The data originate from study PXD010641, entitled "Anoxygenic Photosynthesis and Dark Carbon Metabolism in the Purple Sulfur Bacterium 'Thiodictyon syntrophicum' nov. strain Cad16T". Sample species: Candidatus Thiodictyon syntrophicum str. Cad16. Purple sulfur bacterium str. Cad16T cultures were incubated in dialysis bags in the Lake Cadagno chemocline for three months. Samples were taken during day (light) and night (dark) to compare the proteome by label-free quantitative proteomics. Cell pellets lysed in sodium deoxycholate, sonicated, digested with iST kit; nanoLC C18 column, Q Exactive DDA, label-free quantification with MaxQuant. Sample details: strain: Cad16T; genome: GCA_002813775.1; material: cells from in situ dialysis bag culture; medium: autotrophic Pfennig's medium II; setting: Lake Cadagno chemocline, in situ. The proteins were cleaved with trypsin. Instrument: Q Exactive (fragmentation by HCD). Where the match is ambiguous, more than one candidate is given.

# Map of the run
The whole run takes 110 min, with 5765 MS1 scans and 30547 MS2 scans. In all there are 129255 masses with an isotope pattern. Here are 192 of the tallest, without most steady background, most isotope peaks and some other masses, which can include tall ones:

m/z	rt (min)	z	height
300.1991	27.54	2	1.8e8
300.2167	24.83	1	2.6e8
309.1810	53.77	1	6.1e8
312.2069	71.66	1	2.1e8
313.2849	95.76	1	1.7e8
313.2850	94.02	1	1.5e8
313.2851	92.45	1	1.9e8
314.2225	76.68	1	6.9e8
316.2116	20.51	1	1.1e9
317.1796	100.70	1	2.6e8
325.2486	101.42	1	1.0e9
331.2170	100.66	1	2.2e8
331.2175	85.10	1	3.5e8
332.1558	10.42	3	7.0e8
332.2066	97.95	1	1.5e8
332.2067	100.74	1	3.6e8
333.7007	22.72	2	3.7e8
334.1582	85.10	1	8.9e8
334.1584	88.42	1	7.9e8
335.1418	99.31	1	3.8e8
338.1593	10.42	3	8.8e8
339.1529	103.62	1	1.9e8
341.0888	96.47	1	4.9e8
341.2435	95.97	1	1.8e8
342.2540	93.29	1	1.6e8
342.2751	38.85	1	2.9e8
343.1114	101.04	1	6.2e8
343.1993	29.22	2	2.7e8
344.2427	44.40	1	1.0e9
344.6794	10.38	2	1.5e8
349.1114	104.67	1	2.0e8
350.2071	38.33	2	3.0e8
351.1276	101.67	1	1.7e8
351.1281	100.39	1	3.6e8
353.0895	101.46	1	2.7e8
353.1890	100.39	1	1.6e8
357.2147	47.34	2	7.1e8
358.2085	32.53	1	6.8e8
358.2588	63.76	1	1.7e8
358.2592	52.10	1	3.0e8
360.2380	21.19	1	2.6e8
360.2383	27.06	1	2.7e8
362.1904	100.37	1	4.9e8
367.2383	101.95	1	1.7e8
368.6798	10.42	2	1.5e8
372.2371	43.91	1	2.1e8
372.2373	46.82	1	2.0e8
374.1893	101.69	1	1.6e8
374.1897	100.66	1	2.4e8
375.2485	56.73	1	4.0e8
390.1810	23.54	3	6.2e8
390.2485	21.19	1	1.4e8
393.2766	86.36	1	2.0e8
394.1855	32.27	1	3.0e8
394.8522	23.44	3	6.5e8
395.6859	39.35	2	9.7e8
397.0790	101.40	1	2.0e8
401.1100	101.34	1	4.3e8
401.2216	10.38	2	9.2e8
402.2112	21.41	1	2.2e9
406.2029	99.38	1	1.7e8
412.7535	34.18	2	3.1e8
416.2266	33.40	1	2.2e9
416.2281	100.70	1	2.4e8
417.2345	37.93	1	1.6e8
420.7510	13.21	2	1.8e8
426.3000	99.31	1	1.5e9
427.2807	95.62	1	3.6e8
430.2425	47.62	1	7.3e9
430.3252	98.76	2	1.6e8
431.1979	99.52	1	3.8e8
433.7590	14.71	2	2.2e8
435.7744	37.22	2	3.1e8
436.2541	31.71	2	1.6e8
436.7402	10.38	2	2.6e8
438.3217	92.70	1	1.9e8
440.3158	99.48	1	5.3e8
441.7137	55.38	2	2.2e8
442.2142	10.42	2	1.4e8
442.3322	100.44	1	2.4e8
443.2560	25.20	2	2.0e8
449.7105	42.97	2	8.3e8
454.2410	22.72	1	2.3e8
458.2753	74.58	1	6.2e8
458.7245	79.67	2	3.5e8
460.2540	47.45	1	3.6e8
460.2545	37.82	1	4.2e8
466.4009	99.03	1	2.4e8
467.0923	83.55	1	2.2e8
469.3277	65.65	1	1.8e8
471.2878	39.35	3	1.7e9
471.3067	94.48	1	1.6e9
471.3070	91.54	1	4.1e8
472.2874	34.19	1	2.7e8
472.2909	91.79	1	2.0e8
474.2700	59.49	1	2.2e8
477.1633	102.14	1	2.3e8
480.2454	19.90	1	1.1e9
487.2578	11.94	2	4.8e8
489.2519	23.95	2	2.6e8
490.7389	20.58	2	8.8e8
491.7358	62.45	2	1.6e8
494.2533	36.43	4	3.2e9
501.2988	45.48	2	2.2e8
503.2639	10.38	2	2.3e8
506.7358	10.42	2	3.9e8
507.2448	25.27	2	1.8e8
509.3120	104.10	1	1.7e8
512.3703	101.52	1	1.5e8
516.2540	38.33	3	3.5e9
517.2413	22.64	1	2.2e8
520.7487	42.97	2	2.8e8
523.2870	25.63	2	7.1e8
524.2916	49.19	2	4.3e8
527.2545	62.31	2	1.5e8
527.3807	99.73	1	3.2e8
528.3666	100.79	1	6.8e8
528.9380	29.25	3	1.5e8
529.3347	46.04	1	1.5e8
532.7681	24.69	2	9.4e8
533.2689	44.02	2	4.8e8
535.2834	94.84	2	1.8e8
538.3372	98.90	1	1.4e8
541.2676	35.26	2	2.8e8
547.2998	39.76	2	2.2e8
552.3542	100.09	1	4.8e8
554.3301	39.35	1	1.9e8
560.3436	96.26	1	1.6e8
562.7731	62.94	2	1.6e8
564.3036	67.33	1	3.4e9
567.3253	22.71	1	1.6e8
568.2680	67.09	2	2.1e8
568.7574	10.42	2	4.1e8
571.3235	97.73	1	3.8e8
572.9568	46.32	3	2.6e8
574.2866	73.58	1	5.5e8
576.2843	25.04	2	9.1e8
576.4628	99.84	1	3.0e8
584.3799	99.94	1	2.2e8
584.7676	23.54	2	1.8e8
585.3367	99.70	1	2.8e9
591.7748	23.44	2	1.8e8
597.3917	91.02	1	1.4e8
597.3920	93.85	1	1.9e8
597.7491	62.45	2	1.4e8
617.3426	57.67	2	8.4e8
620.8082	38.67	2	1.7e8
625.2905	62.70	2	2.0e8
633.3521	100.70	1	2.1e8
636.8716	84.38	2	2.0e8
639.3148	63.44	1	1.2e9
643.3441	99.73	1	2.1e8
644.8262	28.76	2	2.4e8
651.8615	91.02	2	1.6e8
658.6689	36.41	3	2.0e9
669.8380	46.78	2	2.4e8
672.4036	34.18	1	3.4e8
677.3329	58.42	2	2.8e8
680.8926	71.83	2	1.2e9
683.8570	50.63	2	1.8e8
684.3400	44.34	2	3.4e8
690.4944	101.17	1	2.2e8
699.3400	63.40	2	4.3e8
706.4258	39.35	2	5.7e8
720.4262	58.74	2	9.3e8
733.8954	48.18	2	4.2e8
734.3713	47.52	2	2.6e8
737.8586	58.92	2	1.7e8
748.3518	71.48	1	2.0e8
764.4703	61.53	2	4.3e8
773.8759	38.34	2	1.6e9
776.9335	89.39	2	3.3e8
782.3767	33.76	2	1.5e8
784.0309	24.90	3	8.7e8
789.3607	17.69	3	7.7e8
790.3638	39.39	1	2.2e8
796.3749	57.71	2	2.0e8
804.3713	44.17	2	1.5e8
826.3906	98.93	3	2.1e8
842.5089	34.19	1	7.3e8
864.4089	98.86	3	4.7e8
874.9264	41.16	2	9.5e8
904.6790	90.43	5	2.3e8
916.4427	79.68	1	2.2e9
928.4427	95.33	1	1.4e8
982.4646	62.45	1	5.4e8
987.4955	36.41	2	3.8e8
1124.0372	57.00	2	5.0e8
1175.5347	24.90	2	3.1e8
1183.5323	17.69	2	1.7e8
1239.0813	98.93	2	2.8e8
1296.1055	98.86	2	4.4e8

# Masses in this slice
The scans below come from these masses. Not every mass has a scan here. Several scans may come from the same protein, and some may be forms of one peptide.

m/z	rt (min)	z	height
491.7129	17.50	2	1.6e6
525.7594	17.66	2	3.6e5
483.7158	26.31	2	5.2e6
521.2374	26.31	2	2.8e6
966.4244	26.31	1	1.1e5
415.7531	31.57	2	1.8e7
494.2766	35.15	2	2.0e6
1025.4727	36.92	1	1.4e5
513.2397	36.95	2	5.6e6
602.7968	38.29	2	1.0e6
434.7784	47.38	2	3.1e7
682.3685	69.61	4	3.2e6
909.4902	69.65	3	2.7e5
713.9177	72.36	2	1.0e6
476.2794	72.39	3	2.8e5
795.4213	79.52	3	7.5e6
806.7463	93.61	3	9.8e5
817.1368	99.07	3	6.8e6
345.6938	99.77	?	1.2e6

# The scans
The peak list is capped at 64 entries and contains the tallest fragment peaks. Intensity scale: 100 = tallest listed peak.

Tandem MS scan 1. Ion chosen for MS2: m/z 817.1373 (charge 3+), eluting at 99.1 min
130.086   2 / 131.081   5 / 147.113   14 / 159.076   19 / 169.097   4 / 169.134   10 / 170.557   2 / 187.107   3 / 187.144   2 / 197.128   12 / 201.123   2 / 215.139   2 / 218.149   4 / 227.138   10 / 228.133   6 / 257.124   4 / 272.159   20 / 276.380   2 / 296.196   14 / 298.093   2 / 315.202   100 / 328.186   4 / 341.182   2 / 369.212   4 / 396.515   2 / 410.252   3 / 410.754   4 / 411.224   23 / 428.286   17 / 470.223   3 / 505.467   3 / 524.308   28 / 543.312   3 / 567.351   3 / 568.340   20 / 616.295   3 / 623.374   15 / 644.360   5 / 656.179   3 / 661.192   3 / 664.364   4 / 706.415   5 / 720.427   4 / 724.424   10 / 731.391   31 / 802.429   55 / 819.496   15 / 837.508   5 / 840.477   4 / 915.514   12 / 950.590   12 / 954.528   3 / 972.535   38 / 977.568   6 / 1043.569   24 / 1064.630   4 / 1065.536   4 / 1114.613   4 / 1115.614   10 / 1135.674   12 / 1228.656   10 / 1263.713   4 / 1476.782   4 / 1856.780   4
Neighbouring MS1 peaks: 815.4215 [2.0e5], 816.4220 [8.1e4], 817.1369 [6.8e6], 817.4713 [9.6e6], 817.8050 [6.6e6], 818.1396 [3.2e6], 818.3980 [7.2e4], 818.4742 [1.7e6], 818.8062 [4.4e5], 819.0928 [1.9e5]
Sequence: SALPVVDLVTLLNAAGIASTDIPAK, 0.99
Fragment annotation: y3 = 315.202; y8 = 802.429; y10 = 972.535; y7 = 731.391; internal PVVDL = 524.308; y11 = 1043.569; internal PVVD = 411.224; b3 = 272.159; b2 = 159.076; y4 = 428.286; internal PVVDLV = 623.374; internal PVV = 296.196; y1 = 147.113; y9 = 915.514; internal PV = 197.128; internal PV-CO = 169.134; y13 = 1228.656; b10-H2O = 977.568; internal LN = 228.133; y6 = 644.360; a2 = 131.081; internal NAA = 257.124; y2 = 218.149; b7-H2O = 664.364; y12 = 1114.613; internal VDL = 328.186; b4 = 369.212; internal PA = 169.097; y10-H2O = 954.528; y5 = 543.312; b6 = 567.351; y2-NH3 = 201.123; internal TL = 215.139; internal TL-CO = 187.144; y1-NH3 = 130.086

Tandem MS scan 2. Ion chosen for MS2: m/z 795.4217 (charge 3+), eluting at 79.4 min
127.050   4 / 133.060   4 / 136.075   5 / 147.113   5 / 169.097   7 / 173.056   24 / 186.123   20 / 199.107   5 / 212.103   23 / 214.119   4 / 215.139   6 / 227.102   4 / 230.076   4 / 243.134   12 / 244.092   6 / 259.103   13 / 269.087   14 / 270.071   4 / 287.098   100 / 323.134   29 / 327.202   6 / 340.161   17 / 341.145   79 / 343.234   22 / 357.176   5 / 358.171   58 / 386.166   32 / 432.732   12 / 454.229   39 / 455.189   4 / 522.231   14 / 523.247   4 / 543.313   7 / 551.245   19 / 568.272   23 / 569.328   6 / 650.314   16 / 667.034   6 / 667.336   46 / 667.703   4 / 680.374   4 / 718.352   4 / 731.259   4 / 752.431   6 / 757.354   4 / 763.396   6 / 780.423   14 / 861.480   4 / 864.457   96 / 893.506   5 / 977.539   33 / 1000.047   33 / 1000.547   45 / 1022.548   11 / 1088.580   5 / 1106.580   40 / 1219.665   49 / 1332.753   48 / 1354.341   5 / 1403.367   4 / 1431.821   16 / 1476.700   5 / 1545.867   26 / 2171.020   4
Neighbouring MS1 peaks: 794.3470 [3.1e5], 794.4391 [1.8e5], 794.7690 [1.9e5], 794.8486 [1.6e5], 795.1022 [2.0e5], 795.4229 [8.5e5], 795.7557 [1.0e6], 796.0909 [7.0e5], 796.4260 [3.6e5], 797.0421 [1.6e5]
Sequence: GDNVPNEINVIIEIPSHAEPVK, 0.99
Fragment annotation: b3 = 287.098; y8 = 864.457; internal PNE = 341.145; a4 = 358.171; y11 = 1219.665; y12 = 1332.753; internal PNEINV = 667.336; y18^2+ isotope = 1000.547; y10 = 1106.580; internal PNEI = 454.229; y9 = 977.539; y18^2+ = 1000.047; b4 = 386.166; internal PNE-H2O = 323.134; y14 = 1545.867; b2 = 173.056; internal PN = 212.103; internal PNEIN = 568.272; y3 = 343.234; internal NV-CO = 186.123; y13 = 1431.821; b3-H2O = 269.087; internal PSHAE = 522.231; a3 = 259.103; y8^2+ = 432.732; internal EI = 243.134; y5 = 543.313; internal EI-CO = 215.139; internal INV = 327.202; internal NE = 244.092; y10-H2O = 1088.580; internal EP-CO = 199.107; y1 = 147.113; internal NEI = 357.176; internal DN = 230.076; y6 = 680.374; b3-NH3 = 270.071; internal EP = 227.102; internal NV = 214.119

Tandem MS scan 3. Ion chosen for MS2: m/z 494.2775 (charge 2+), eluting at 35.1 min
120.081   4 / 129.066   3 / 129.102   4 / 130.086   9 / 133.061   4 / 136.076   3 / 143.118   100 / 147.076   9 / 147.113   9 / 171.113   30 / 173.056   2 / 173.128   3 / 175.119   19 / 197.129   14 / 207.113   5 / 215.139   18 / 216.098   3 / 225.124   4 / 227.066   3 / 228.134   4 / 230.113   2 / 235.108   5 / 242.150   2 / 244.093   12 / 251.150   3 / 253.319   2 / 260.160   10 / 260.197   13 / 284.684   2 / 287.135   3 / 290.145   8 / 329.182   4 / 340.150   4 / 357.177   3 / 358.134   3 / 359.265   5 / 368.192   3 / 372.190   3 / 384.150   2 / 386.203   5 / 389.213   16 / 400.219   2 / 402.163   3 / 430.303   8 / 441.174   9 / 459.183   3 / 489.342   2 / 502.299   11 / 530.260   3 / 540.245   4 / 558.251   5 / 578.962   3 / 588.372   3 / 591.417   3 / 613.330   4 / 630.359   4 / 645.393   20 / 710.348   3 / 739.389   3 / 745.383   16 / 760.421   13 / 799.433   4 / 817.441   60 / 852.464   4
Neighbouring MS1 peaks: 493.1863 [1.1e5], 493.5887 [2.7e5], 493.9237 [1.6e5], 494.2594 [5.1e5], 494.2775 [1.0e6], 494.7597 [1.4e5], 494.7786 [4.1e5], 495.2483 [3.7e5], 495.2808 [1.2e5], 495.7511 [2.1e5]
Sequence: GLGDGSAAVIK, 0.99
Fragment annotation: a2 = 143.118; y9 = 817.441; b2 = 171.113; y7 = 645.393; y2 = 260.197; y8 = 760.421; y1 = 147.113; y1-NH3 = 130.086; y4 = 430.303; y3 = 359.265; b7 = 558.251; b7-H2O = 540.245; internal SAAV = 329.182; y1-H2O = 129.102; b3 = 228.134; y9-H2O = 799.433; internal GSA = 216.098; internal GSAA = 287.135; a7 = 530.260; y6 = 588.372; b9-H2O = 710.348; internal SAA = 230.113; internal AAV = 242.150; internal GD = 173.056; y9-H2O^2+ = 400.219
Probable second peptide in the scan: EIDQIVDR/2 at m/z 494.26, with y1 = 175.119; y2 = 290.145; y3 = 389.213; y4 = 502.299; y5 = 630.359; y6 = 745.383

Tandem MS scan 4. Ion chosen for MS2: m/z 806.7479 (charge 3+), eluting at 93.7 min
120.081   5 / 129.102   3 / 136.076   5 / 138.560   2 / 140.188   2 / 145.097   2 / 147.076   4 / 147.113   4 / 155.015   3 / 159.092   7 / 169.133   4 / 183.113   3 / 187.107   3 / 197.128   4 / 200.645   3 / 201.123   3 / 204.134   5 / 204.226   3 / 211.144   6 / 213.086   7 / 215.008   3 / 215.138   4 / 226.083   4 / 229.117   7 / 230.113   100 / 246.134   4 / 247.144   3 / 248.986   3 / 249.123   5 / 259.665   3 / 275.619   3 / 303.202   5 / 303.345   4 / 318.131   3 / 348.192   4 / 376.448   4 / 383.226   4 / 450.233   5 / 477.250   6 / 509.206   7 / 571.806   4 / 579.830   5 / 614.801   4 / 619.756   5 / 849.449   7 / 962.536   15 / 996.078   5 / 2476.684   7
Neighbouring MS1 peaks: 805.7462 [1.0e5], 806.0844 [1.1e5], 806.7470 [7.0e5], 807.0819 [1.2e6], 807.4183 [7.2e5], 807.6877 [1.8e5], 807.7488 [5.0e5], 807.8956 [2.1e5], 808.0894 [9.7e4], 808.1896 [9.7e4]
Sequence: IDITGATDVMNEPVLSNLTMVGK, 0.90
Fragment annotation: y9 = 962.536; b2 = 229.117; y8 = 849.449; y11^2+ = 579.830; y2 = 204.134; y3 = 303.202; y1 = 147.113; y1-H2O = 129.102; y2-NH3 = 187.107; a2 = 201.123

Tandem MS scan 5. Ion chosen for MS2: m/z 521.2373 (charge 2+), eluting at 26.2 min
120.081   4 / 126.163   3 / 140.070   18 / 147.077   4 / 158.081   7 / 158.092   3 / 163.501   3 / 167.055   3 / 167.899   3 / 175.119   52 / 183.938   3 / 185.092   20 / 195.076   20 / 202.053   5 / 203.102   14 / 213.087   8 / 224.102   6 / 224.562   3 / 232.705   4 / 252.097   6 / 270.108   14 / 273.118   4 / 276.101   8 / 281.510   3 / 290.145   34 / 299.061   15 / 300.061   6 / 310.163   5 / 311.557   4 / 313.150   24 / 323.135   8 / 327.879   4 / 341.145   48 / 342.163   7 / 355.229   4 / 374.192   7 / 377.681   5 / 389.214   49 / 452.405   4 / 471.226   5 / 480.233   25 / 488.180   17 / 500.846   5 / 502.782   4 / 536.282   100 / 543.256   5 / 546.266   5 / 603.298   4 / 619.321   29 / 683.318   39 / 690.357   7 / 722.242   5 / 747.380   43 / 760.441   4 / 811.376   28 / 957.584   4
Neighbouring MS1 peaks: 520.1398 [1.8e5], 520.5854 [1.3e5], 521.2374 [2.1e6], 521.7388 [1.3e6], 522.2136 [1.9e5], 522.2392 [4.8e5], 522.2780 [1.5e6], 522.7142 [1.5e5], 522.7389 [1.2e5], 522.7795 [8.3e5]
Sequence: ETGAM[Oxidation]FVDR, 0.99
Fragment annotation: y4 = 536.282; y1 = 175.119; y3 = 389.214; b4-H2O = 341.145; y7-CH4SO = 747.380; y5 = 683.318; y2 = 290.145; y5-CH4SO = 619.321; y7 = 811.376; b5-H2O = 488.180; b3-H2O = 270.108; a2 = 203.102; b2-H2O = 213.087; internal GAM[Oxidation] = 276.101; y6-CH4SO = 690.357; y5^2+ = 342.163; y5-CH4SO^2+ = 310.163; y6^2+ = 377.681; y2-NH3 = 273.118; F immonium = 120.081; y1-NH3 = 158.092

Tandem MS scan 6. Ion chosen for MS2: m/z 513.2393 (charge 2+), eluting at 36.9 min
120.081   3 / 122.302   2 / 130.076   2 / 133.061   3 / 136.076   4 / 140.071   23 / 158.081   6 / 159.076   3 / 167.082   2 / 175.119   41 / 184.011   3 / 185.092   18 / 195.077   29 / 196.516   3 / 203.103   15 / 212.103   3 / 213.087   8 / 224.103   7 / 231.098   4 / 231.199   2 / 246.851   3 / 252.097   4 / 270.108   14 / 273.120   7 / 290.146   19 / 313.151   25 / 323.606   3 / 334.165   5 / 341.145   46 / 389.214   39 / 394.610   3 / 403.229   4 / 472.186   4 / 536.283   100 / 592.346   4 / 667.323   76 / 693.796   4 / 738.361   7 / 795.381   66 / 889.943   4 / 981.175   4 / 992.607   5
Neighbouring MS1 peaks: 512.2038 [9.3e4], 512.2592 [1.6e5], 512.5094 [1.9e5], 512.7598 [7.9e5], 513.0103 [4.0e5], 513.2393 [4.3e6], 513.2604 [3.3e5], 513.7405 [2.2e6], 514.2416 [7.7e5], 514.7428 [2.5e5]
Relative to scan 5, the neutral mass is about 16.00 Da lighter. Recurring here: that scan's y1, y2, y3 and y4. Shifted by that mass, divided by the ion's charge: that scan's y5 to 667.323, y5^2+ to 334.165, y7 to 795.381.
Sequence: ETGAMFVDR, 0.99
Fragment annotation: y4 = 536.283; y5 = 667.323; y7 = 795.381; b4-H2O = 341.145; y1 = 175.119; y3 = 389.214; y2 = 290.146; a2 = 203.103; b3-H2O = 270.108; b2-H2O = 213.087; y6 = 738.361; y2-NH3 = 273.120; y5^2+ = 334.165; b5-H2O = 472.186; b2 = 231.098; F immonium = 120.081; internal TG = 159.076

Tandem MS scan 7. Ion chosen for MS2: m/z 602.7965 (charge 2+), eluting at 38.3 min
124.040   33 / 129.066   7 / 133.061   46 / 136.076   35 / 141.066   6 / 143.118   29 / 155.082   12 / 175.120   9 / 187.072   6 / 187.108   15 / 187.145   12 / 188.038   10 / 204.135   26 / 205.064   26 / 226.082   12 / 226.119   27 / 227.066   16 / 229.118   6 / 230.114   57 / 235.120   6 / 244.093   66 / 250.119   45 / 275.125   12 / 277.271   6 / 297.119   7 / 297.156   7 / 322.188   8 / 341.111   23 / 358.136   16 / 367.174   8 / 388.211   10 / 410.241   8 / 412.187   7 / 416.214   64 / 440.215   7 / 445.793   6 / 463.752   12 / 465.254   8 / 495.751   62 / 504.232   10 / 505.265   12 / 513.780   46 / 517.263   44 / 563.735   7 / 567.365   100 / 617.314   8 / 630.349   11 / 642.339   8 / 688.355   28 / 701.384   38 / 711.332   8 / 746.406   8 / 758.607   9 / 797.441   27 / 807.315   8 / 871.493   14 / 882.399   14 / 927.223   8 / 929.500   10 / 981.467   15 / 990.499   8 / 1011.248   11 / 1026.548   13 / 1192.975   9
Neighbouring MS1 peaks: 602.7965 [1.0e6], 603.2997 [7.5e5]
Sequence: GM[Oxidation]EGLAITPDGK, 0.99
Fragment annotation: y4 = 416.214; y5 = 517.263; y7 = 701.384; y8-NH3 = 797.441; y2 = 204.135; b2 = 205.064; y2-NH3 = 187.108; y9 = 871.493; y6 = 630.349; b5-CH4SO = 440.215; b2-CH4SO = 141.066

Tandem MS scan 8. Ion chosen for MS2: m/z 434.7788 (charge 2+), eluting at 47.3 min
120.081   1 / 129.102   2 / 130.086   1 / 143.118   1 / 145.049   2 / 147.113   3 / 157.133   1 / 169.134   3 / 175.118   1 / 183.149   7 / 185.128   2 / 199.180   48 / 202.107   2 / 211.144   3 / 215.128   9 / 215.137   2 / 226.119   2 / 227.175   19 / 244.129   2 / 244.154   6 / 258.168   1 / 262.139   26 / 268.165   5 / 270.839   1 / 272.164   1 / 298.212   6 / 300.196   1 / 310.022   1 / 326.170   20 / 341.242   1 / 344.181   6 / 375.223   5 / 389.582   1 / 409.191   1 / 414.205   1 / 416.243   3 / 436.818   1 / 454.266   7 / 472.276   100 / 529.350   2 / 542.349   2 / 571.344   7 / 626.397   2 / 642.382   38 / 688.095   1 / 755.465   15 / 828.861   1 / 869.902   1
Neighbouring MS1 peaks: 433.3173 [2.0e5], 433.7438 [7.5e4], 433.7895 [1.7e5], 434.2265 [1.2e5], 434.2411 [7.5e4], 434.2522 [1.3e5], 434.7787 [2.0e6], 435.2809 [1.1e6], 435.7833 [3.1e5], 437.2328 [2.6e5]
Sequence: ILAVPIDK, 0.99
Fragment annotation: y4 = 472.276; a2 = 199.180; y6 = 642.382; y2 = 262.139; internal PID = 326.170; b2 = 227.175; y7 = 755.465; internal PI-CO = 183.149; y4-H2O = 454.266; y5 = 571.344; b3 = 298.212; internal AVP = 268.165; y3 = 375.223; internal PI = 211.144; y1 = 147.113; internal LA = 185.128; y2-H2O = 244.129; y1-H2O = 129.102; y1-NH3 = 130.086; internal LA-CO = 157.133

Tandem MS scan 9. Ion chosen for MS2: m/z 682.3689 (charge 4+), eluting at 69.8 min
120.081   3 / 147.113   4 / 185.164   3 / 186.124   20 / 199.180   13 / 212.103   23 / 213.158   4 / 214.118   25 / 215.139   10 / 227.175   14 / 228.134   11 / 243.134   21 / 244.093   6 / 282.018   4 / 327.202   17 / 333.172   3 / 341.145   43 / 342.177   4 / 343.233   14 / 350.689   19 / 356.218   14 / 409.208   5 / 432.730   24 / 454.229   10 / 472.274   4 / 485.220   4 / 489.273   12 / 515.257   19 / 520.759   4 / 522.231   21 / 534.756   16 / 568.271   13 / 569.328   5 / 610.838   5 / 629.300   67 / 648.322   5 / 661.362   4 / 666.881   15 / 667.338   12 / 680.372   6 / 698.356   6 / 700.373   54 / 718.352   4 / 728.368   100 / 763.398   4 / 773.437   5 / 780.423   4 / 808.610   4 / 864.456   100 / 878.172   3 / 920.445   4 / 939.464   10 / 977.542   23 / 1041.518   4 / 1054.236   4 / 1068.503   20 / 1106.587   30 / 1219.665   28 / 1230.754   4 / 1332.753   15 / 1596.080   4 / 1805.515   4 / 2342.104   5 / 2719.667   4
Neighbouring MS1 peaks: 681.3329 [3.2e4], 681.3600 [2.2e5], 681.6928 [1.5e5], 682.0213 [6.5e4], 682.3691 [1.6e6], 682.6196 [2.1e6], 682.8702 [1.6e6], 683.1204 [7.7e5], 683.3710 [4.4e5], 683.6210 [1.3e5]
Compared with scan 2, this peptide measures about 342.20 Da heavier. Shared peaks include scan 2's y3, y6, y8, y8^2+, y9, y10, y11 and y12. Moved by the same mass: scan 2's b2 to 515.257 (b5 here), b3 to 629.300 (b6 here), b4 to 728.368 (b7 here).
Sequence: VSRGDNVPNEINVIIEIPSHAEPVK, 0.99
Fragment annotation: b7 = 728.368; y8 = 864.456; b6 = 629.300; a7 = 700.373; internal PNE = 341.145; y10 = 1106.587; y11 = 1219.665; internal NV = 214.118; y8^2+ = 432.730; internal PN = 212.103; y9 = 977.542; internal EI = 243.134; internal PSHAE = 522.231; internal NV-CO = 186.124; b10 = 1068.503; b5 = 515.257; internal INV = 327.202; b10^2+ = 534.756; y12 = 1332.753; y12^2+ = 666.881; internal IIE = 356.218; y3 = 343.233; internal II = 227.175; internal PNEIN = 568.271; internal II-CO = 199.180; y9^2+ = 489.273; internal PNEINV = 667.338; internal IN = 228.134; internal EI-CO = 215.139; internal PNEI = 454.229; b9 = 939.464; y6 = 680.372; internal NE = 244.093; b12^2+ = 648.322; y14^2+ = 773.437; y1 = 147.113; internal VI = 213.158; y4 = 472.274; internal VI-CO = 185.164

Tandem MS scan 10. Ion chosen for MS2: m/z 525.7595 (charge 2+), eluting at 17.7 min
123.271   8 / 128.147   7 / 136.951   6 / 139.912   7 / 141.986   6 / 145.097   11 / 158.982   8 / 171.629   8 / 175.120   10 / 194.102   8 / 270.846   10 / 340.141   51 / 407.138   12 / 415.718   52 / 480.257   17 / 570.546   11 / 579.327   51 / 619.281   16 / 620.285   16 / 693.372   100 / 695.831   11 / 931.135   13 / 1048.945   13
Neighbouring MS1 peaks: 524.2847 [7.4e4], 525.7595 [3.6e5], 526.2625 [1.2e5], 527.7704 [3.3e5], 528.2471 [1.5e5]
Sequence: GYHNVASFR, 0.99
Fragment annotation: y6 = 693.372; y7^2+ = 415.718; b3-H2O = 340.141; y5 = 579.327; y4 = 480.257; y1 = 175.120

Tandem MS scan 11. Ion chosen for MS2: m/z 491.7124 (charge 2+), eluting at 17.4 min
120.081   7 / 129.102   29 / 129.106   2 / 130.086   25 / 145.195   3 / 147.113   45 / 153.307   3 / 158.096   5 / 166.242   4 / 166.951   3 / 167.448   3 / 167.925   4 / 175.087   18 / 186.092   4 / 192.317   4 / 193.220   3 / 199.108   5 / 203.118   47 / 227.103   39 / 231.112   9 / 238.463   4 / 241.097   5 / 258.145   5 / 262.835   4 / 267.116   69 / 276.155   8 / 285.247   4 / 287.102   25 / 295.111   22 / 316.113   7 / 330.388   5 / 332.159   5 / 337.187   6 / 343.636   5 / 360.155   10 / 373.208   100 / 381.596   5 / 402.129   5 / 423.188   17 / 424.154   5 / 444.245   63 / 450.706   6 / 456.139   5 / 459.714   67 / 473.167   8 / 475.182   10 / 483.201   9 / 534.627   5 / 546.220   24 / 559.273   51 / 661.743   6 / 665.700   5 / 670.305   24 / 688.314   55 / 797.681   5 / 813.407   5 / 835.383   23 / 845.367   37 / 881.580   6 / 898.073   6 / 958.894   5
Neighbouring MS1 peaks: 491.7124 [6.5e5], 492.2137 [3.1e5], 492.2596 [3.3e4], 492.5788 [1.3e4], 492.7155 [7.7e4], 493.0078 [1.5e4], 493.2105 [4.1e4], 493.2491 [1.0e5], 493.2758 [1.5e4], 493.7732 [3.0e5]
Sequence: M[Oxidation]FEDAPEK, 0.99
Fragment annotation: y3 = 373.208; a2 = 267.116; precursor-CH4SO^2+ = 459.714; y4 = 444.245; y6 = 688.314; y5 = 559.273; y1 = 147.113; internal PE = 227.103; y1-H2O = 129.102; y1-NH3 = 130.086; y6-H2O = 670.305; b5-CH4SO = 546.220; y7 = 835.383; b2 = 295.111; b3-CH4SO = 360.155; b4-CH4SO = 475.182; precursor-NH3^2+ = 483.201; b2-CH4SO = 231.112; y2 = 276.155; F immonium = 120.081; internal EDA = 316.113; b3 = 424.154; y2-H2O = 258.145; internal PE-CO = 199.108

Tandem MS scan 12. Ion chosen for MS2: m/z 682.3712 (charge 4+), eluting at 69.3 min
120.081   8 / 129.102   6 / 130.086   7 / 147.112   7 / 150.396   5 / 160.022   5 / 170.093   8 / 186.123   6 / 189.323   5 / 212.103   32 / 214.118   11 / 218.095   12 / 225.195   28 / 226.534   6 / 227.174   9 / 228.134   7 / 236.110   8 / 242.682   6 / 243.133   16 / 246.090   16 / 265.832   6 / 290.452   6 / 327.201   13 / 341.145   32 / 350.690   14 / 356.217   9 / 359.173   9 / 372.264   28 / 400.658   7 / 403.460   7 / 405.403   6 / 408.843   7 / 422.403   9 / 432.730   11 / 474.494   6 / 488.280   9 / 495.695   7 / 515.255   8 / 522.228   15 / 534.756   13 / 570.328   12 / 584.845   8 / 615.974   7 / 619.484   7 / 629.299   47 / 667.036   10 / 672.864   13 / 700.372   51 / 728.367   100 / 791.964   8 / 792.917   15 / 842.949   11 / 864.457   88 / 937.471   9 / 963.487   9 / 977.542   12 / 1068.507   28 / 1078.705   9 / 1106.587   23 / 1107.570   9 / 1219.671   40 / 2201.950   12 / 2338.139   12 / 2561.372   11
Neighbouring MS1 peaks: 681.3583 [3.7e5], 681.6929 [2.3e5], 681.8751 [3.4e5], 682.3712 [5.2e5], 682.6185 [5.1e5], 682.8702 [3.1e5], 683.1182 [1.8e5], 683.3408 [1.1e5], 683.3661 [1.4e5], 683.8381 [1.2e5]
Same precursor as scan 9. The peaks in common include scan 9's b10, b10^2+, y1, y8, y8^2+, y9, y10 and y11.
Sequence: VSRGDNVPNEINVIIEIPSHAEPVK, 0.90
Fragment annotation: b7 = 728.367; y8 = 864.457; a7 = 700.372; b6 = 629.299; y11 = 1219.671; internal PNE = 341.145; internal PN = 212.103; b10 = 1068.507; y10 = 1106.587; internal EI = 243.133; internal PSHAE = 522.228; b10^2+ = 534.756; internal INV = 327.201; y9 = 977.542; y8^2+ = 432.730; internal NV = 214.118; y18^3+ = 667.036; internal IIE = 356.217; internal II = 227.174; b5 = 515.255; y1 = 147.112; y1-NH3 = 130.086; internal IN = 228.134; internal NV-CO = 186.123; y1-H2O = 129.102

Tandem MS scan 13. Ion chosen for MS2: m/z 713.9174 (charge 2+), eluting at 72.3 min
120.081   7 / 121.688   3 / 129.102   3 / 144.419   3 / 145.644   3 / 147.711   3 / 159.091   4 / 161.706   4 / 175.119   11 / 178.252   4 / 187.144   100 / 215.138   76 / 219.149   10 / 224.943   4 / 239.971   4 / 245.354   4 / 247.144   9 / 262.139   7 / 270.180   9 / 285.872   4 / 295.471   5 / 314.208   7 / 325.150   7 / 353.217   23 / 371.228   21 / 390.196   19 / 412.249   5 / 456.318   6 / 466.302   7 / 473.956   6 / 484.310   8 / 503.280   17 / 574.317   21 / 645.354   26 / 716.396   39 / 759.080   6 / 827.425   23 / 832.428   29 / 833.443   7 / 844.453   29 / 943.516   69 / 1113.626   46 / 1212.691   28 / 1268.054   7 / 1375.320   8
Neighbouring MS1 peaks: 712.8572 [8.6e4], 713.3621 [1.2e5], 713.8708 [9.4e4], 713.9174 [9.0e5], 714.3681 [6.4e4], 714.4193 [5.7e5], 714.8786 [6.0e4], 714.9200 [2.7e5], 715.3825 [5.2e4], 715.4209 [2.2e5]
Sequence: TLVGIVQAAALQDK, 0.99
Fragment annotation: a2 = 187.144; b2 = 215.138; y9 = 943.516; y11 = 1113.626; y7 = 716.396; y8 = 844.453; y12 = 1212.691; y6 = 645.354; y8-NH3 = 827.425; b4-H2O = 353.217; b4 = 371.228; y5 = 574.317; y3 = 390.196; y4 = 503.280; internal LVG = 270.180; b5 = 484.310; y2 = 262.139; b5-H2O = 466.302; b3 = 314.208; a5 = 456.318; y1-H2O = 129.102

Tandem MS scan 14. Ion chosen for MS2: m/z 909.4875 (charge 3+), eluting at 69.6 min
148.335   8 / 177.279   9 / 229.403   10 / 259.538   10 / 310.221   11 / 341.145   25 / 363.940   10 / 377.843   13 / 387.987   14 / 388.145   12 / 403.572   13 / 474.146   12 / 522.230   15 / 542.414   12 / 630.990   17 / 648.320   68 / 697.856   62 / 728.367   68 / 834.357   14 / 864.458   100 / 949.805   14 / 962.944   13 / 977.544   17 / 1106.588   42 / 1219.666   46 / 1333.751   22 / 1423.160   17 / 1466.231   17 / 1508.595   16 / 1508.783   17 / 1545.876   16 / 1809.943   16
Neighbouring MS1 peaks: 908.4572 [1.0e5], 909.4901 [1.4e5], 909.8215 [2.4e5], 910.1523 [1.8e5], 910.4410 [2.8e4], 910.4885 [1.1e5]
The same neutral mass as scan 9, in a different charge state and at about the same time. Recurring here: scan 9's b7, b12^2+, y8, y9, y10 and y11.
Sequence: VSRGDNVPNEINVIIEIPSHAEPVK, 0.90
Fragment annotation: y8 = 864.458; b12^2+ = 648.320; b7 = 728.367; b13^2+ = 697.856; y11 = 1219.666; y10 = 1106.588; internal PNE = 341.145; y9 = 977.544; y14 = 1545.876; internal PSHAE = 522.230

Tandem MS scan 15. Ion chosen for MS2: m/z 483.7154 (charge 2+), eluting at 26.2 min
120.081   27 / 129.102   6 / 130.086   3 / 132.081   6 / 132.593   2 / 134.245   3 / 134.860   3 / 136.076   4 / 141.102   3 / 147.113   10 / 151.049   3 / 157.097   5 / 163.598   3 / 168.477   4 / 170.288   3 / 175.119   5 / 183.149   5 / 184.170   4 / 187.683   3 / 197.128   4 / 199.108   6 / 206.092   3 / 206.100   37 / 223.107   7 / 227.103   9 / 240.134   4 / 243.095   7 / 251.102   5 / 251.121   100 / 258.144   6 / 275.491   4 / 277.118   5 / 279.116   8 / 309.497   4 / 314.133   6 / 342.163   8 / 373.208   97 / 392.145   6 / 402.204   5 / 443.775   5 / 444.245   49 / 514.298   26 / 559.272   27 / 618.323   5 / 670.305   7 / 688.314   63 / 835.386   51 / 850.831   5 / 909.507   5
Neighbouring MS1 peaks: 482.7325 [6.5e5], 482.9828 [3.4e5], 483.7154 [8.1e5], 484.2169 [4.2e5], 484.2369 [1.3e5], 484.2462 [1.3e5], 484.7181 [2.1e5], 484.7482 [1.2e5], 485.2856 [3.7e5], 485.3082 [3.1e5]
Compared with scan 11, this peptide measures about 15.99 Da lighter. Shared peaks include scan 11's y1, y3, y4, y5, y6 and y7. Shifted by that mass: scan 11's b2 to 279.116.
Sequence: MFEDAPEK, 0.99
Fragment annotation: a2 = 251.121; y3 = 373.208; y6 = 688.314; y7 = 835.386; y4 = 444.245; F immonium = 120.081; y5 = 559.272; y1 = 147.113; internal PE = 227.103; b2 = 279.116; y6-H2O = 670.305; y1-H2O = 129.102; internal PE-CO = 199.108; internal FED = 392.145; y2-H2O = 258.144; internal FE = 277.118; y1-NH3 = 130.086

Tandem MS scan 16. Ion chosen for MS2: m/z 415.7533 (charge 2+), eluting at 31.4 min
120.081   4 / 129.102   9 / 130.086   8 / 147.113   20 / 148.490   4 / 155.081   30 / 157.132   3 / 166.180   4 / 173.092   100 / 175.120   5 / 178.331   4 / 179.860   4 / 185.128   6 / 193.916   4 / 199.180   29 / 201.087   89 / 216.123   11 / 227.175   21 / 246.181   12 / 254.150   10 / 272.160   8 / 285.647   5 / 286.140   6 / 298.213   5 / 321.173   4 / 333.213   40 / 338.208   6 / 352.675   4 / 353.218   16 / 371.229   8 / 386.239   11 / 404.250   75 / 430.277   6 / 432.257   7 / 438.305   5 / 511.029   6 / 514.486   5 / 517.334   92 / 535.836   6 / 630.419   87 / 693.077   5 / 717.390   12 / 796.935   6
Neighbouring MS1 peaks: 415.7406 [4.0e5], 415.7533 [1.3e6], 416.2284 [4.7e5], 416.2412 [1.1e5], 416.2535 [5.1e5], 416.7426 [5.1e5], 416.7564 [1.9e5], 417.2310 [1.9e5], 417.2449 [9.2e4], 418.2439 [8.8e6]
Sequence: AEILASVK, 0.99
Fragment annotation: a2 = 173.092; y5 = 517.334; b2 = 201.087; y6 = 630.419; y4 = 404.250; y3 = 333.213; internal IL-CO = 199.180; internal IL = 227.175; y1 = 147.113; y2 = 246.181; y4-H2O = 386.239; internal LAS-H2O = 254.150; y1-H2O = 129.102; y1-NH3 = 130.086; internal LAS = 272.160; y7-H2O^2+ = 371.229; internal LA = 185.128; internal ILA = 298.213; internal LA-CO = 157.132

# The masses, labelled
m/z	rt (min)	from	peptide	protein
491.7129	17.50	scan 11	M[Oxidation]FEDAPEK	ppa
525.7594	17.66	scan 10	GYHNVASFR	ppa
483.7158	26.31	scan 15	MFEDAPEK	ppa
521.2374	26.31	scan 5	ETGAM[Oxidation]FVDR	ppa
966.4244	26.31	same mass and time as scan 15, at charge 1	MFEDAPEK	ppa
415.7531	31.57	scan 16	AEILASVK	ppa
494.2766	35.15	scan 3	GLGDGSAAVIK	Pyruvate-binding protein (A0A2K8UI93)
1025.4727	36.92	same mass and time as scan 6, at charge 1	ETGAMFVDR	ppa
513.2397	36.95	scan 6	ETGAMFVDR	ppa
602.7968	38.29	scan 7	GM[Oxidation]EGLAITPDGK	Pyruvate-binding protein (A0A2K8UI93)
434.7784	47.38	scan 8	ILAVPIDK	ppa
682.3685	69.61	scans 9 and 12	VSRGDNVPNEINVIIEIPSHAEPVK	ppa
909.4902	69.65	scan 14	VSRGDNVPNEINVIIEIPSHAEPVK	ppa
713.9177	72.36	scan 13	TLVGIVQAAALQDK	Pyruvate-binding protein (A0A2K8UI93)
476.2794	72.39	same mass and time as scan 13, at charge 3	TLVGIVQAAALQDK	Pyruvate-binding protein (A0A2K8UI93)
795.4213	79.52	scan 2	GDNVPNEINVIIEIPSHAEPVK	ppa
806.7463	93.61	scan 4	IDITGATDVMNEPVLSNLTMVGK	Pyruvate-binding protein (A0A2K8UI93)
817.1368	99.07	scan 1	SALPVVDLVTLLNAAGIASTDIPAK	Pyruvate-binding protein (A0A2K8UI93)
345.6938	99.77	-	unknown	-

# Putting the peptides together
- Scans 1, 3, 4, 7 and 13: 5 peptides of Pyruvate-binding protein (THSYN_30795, A0A2K8UI93, Candidatus Thiodictyon). These scans cover residues 260-285, 335-345, 350-372 and 378-402 of its 491 residues.
- Scans 2, 5, 6, 8, 9, 10, 11, 12, 14, 15 and 16: 7 peptides of Inorganic pyrophosphatase (ppa, A0A2K8U4D5, Candidatus Thiodictyon). These scans cover residues 6-30, 36-44, 106-113, 117-125 and 164-179 of its 182 residues.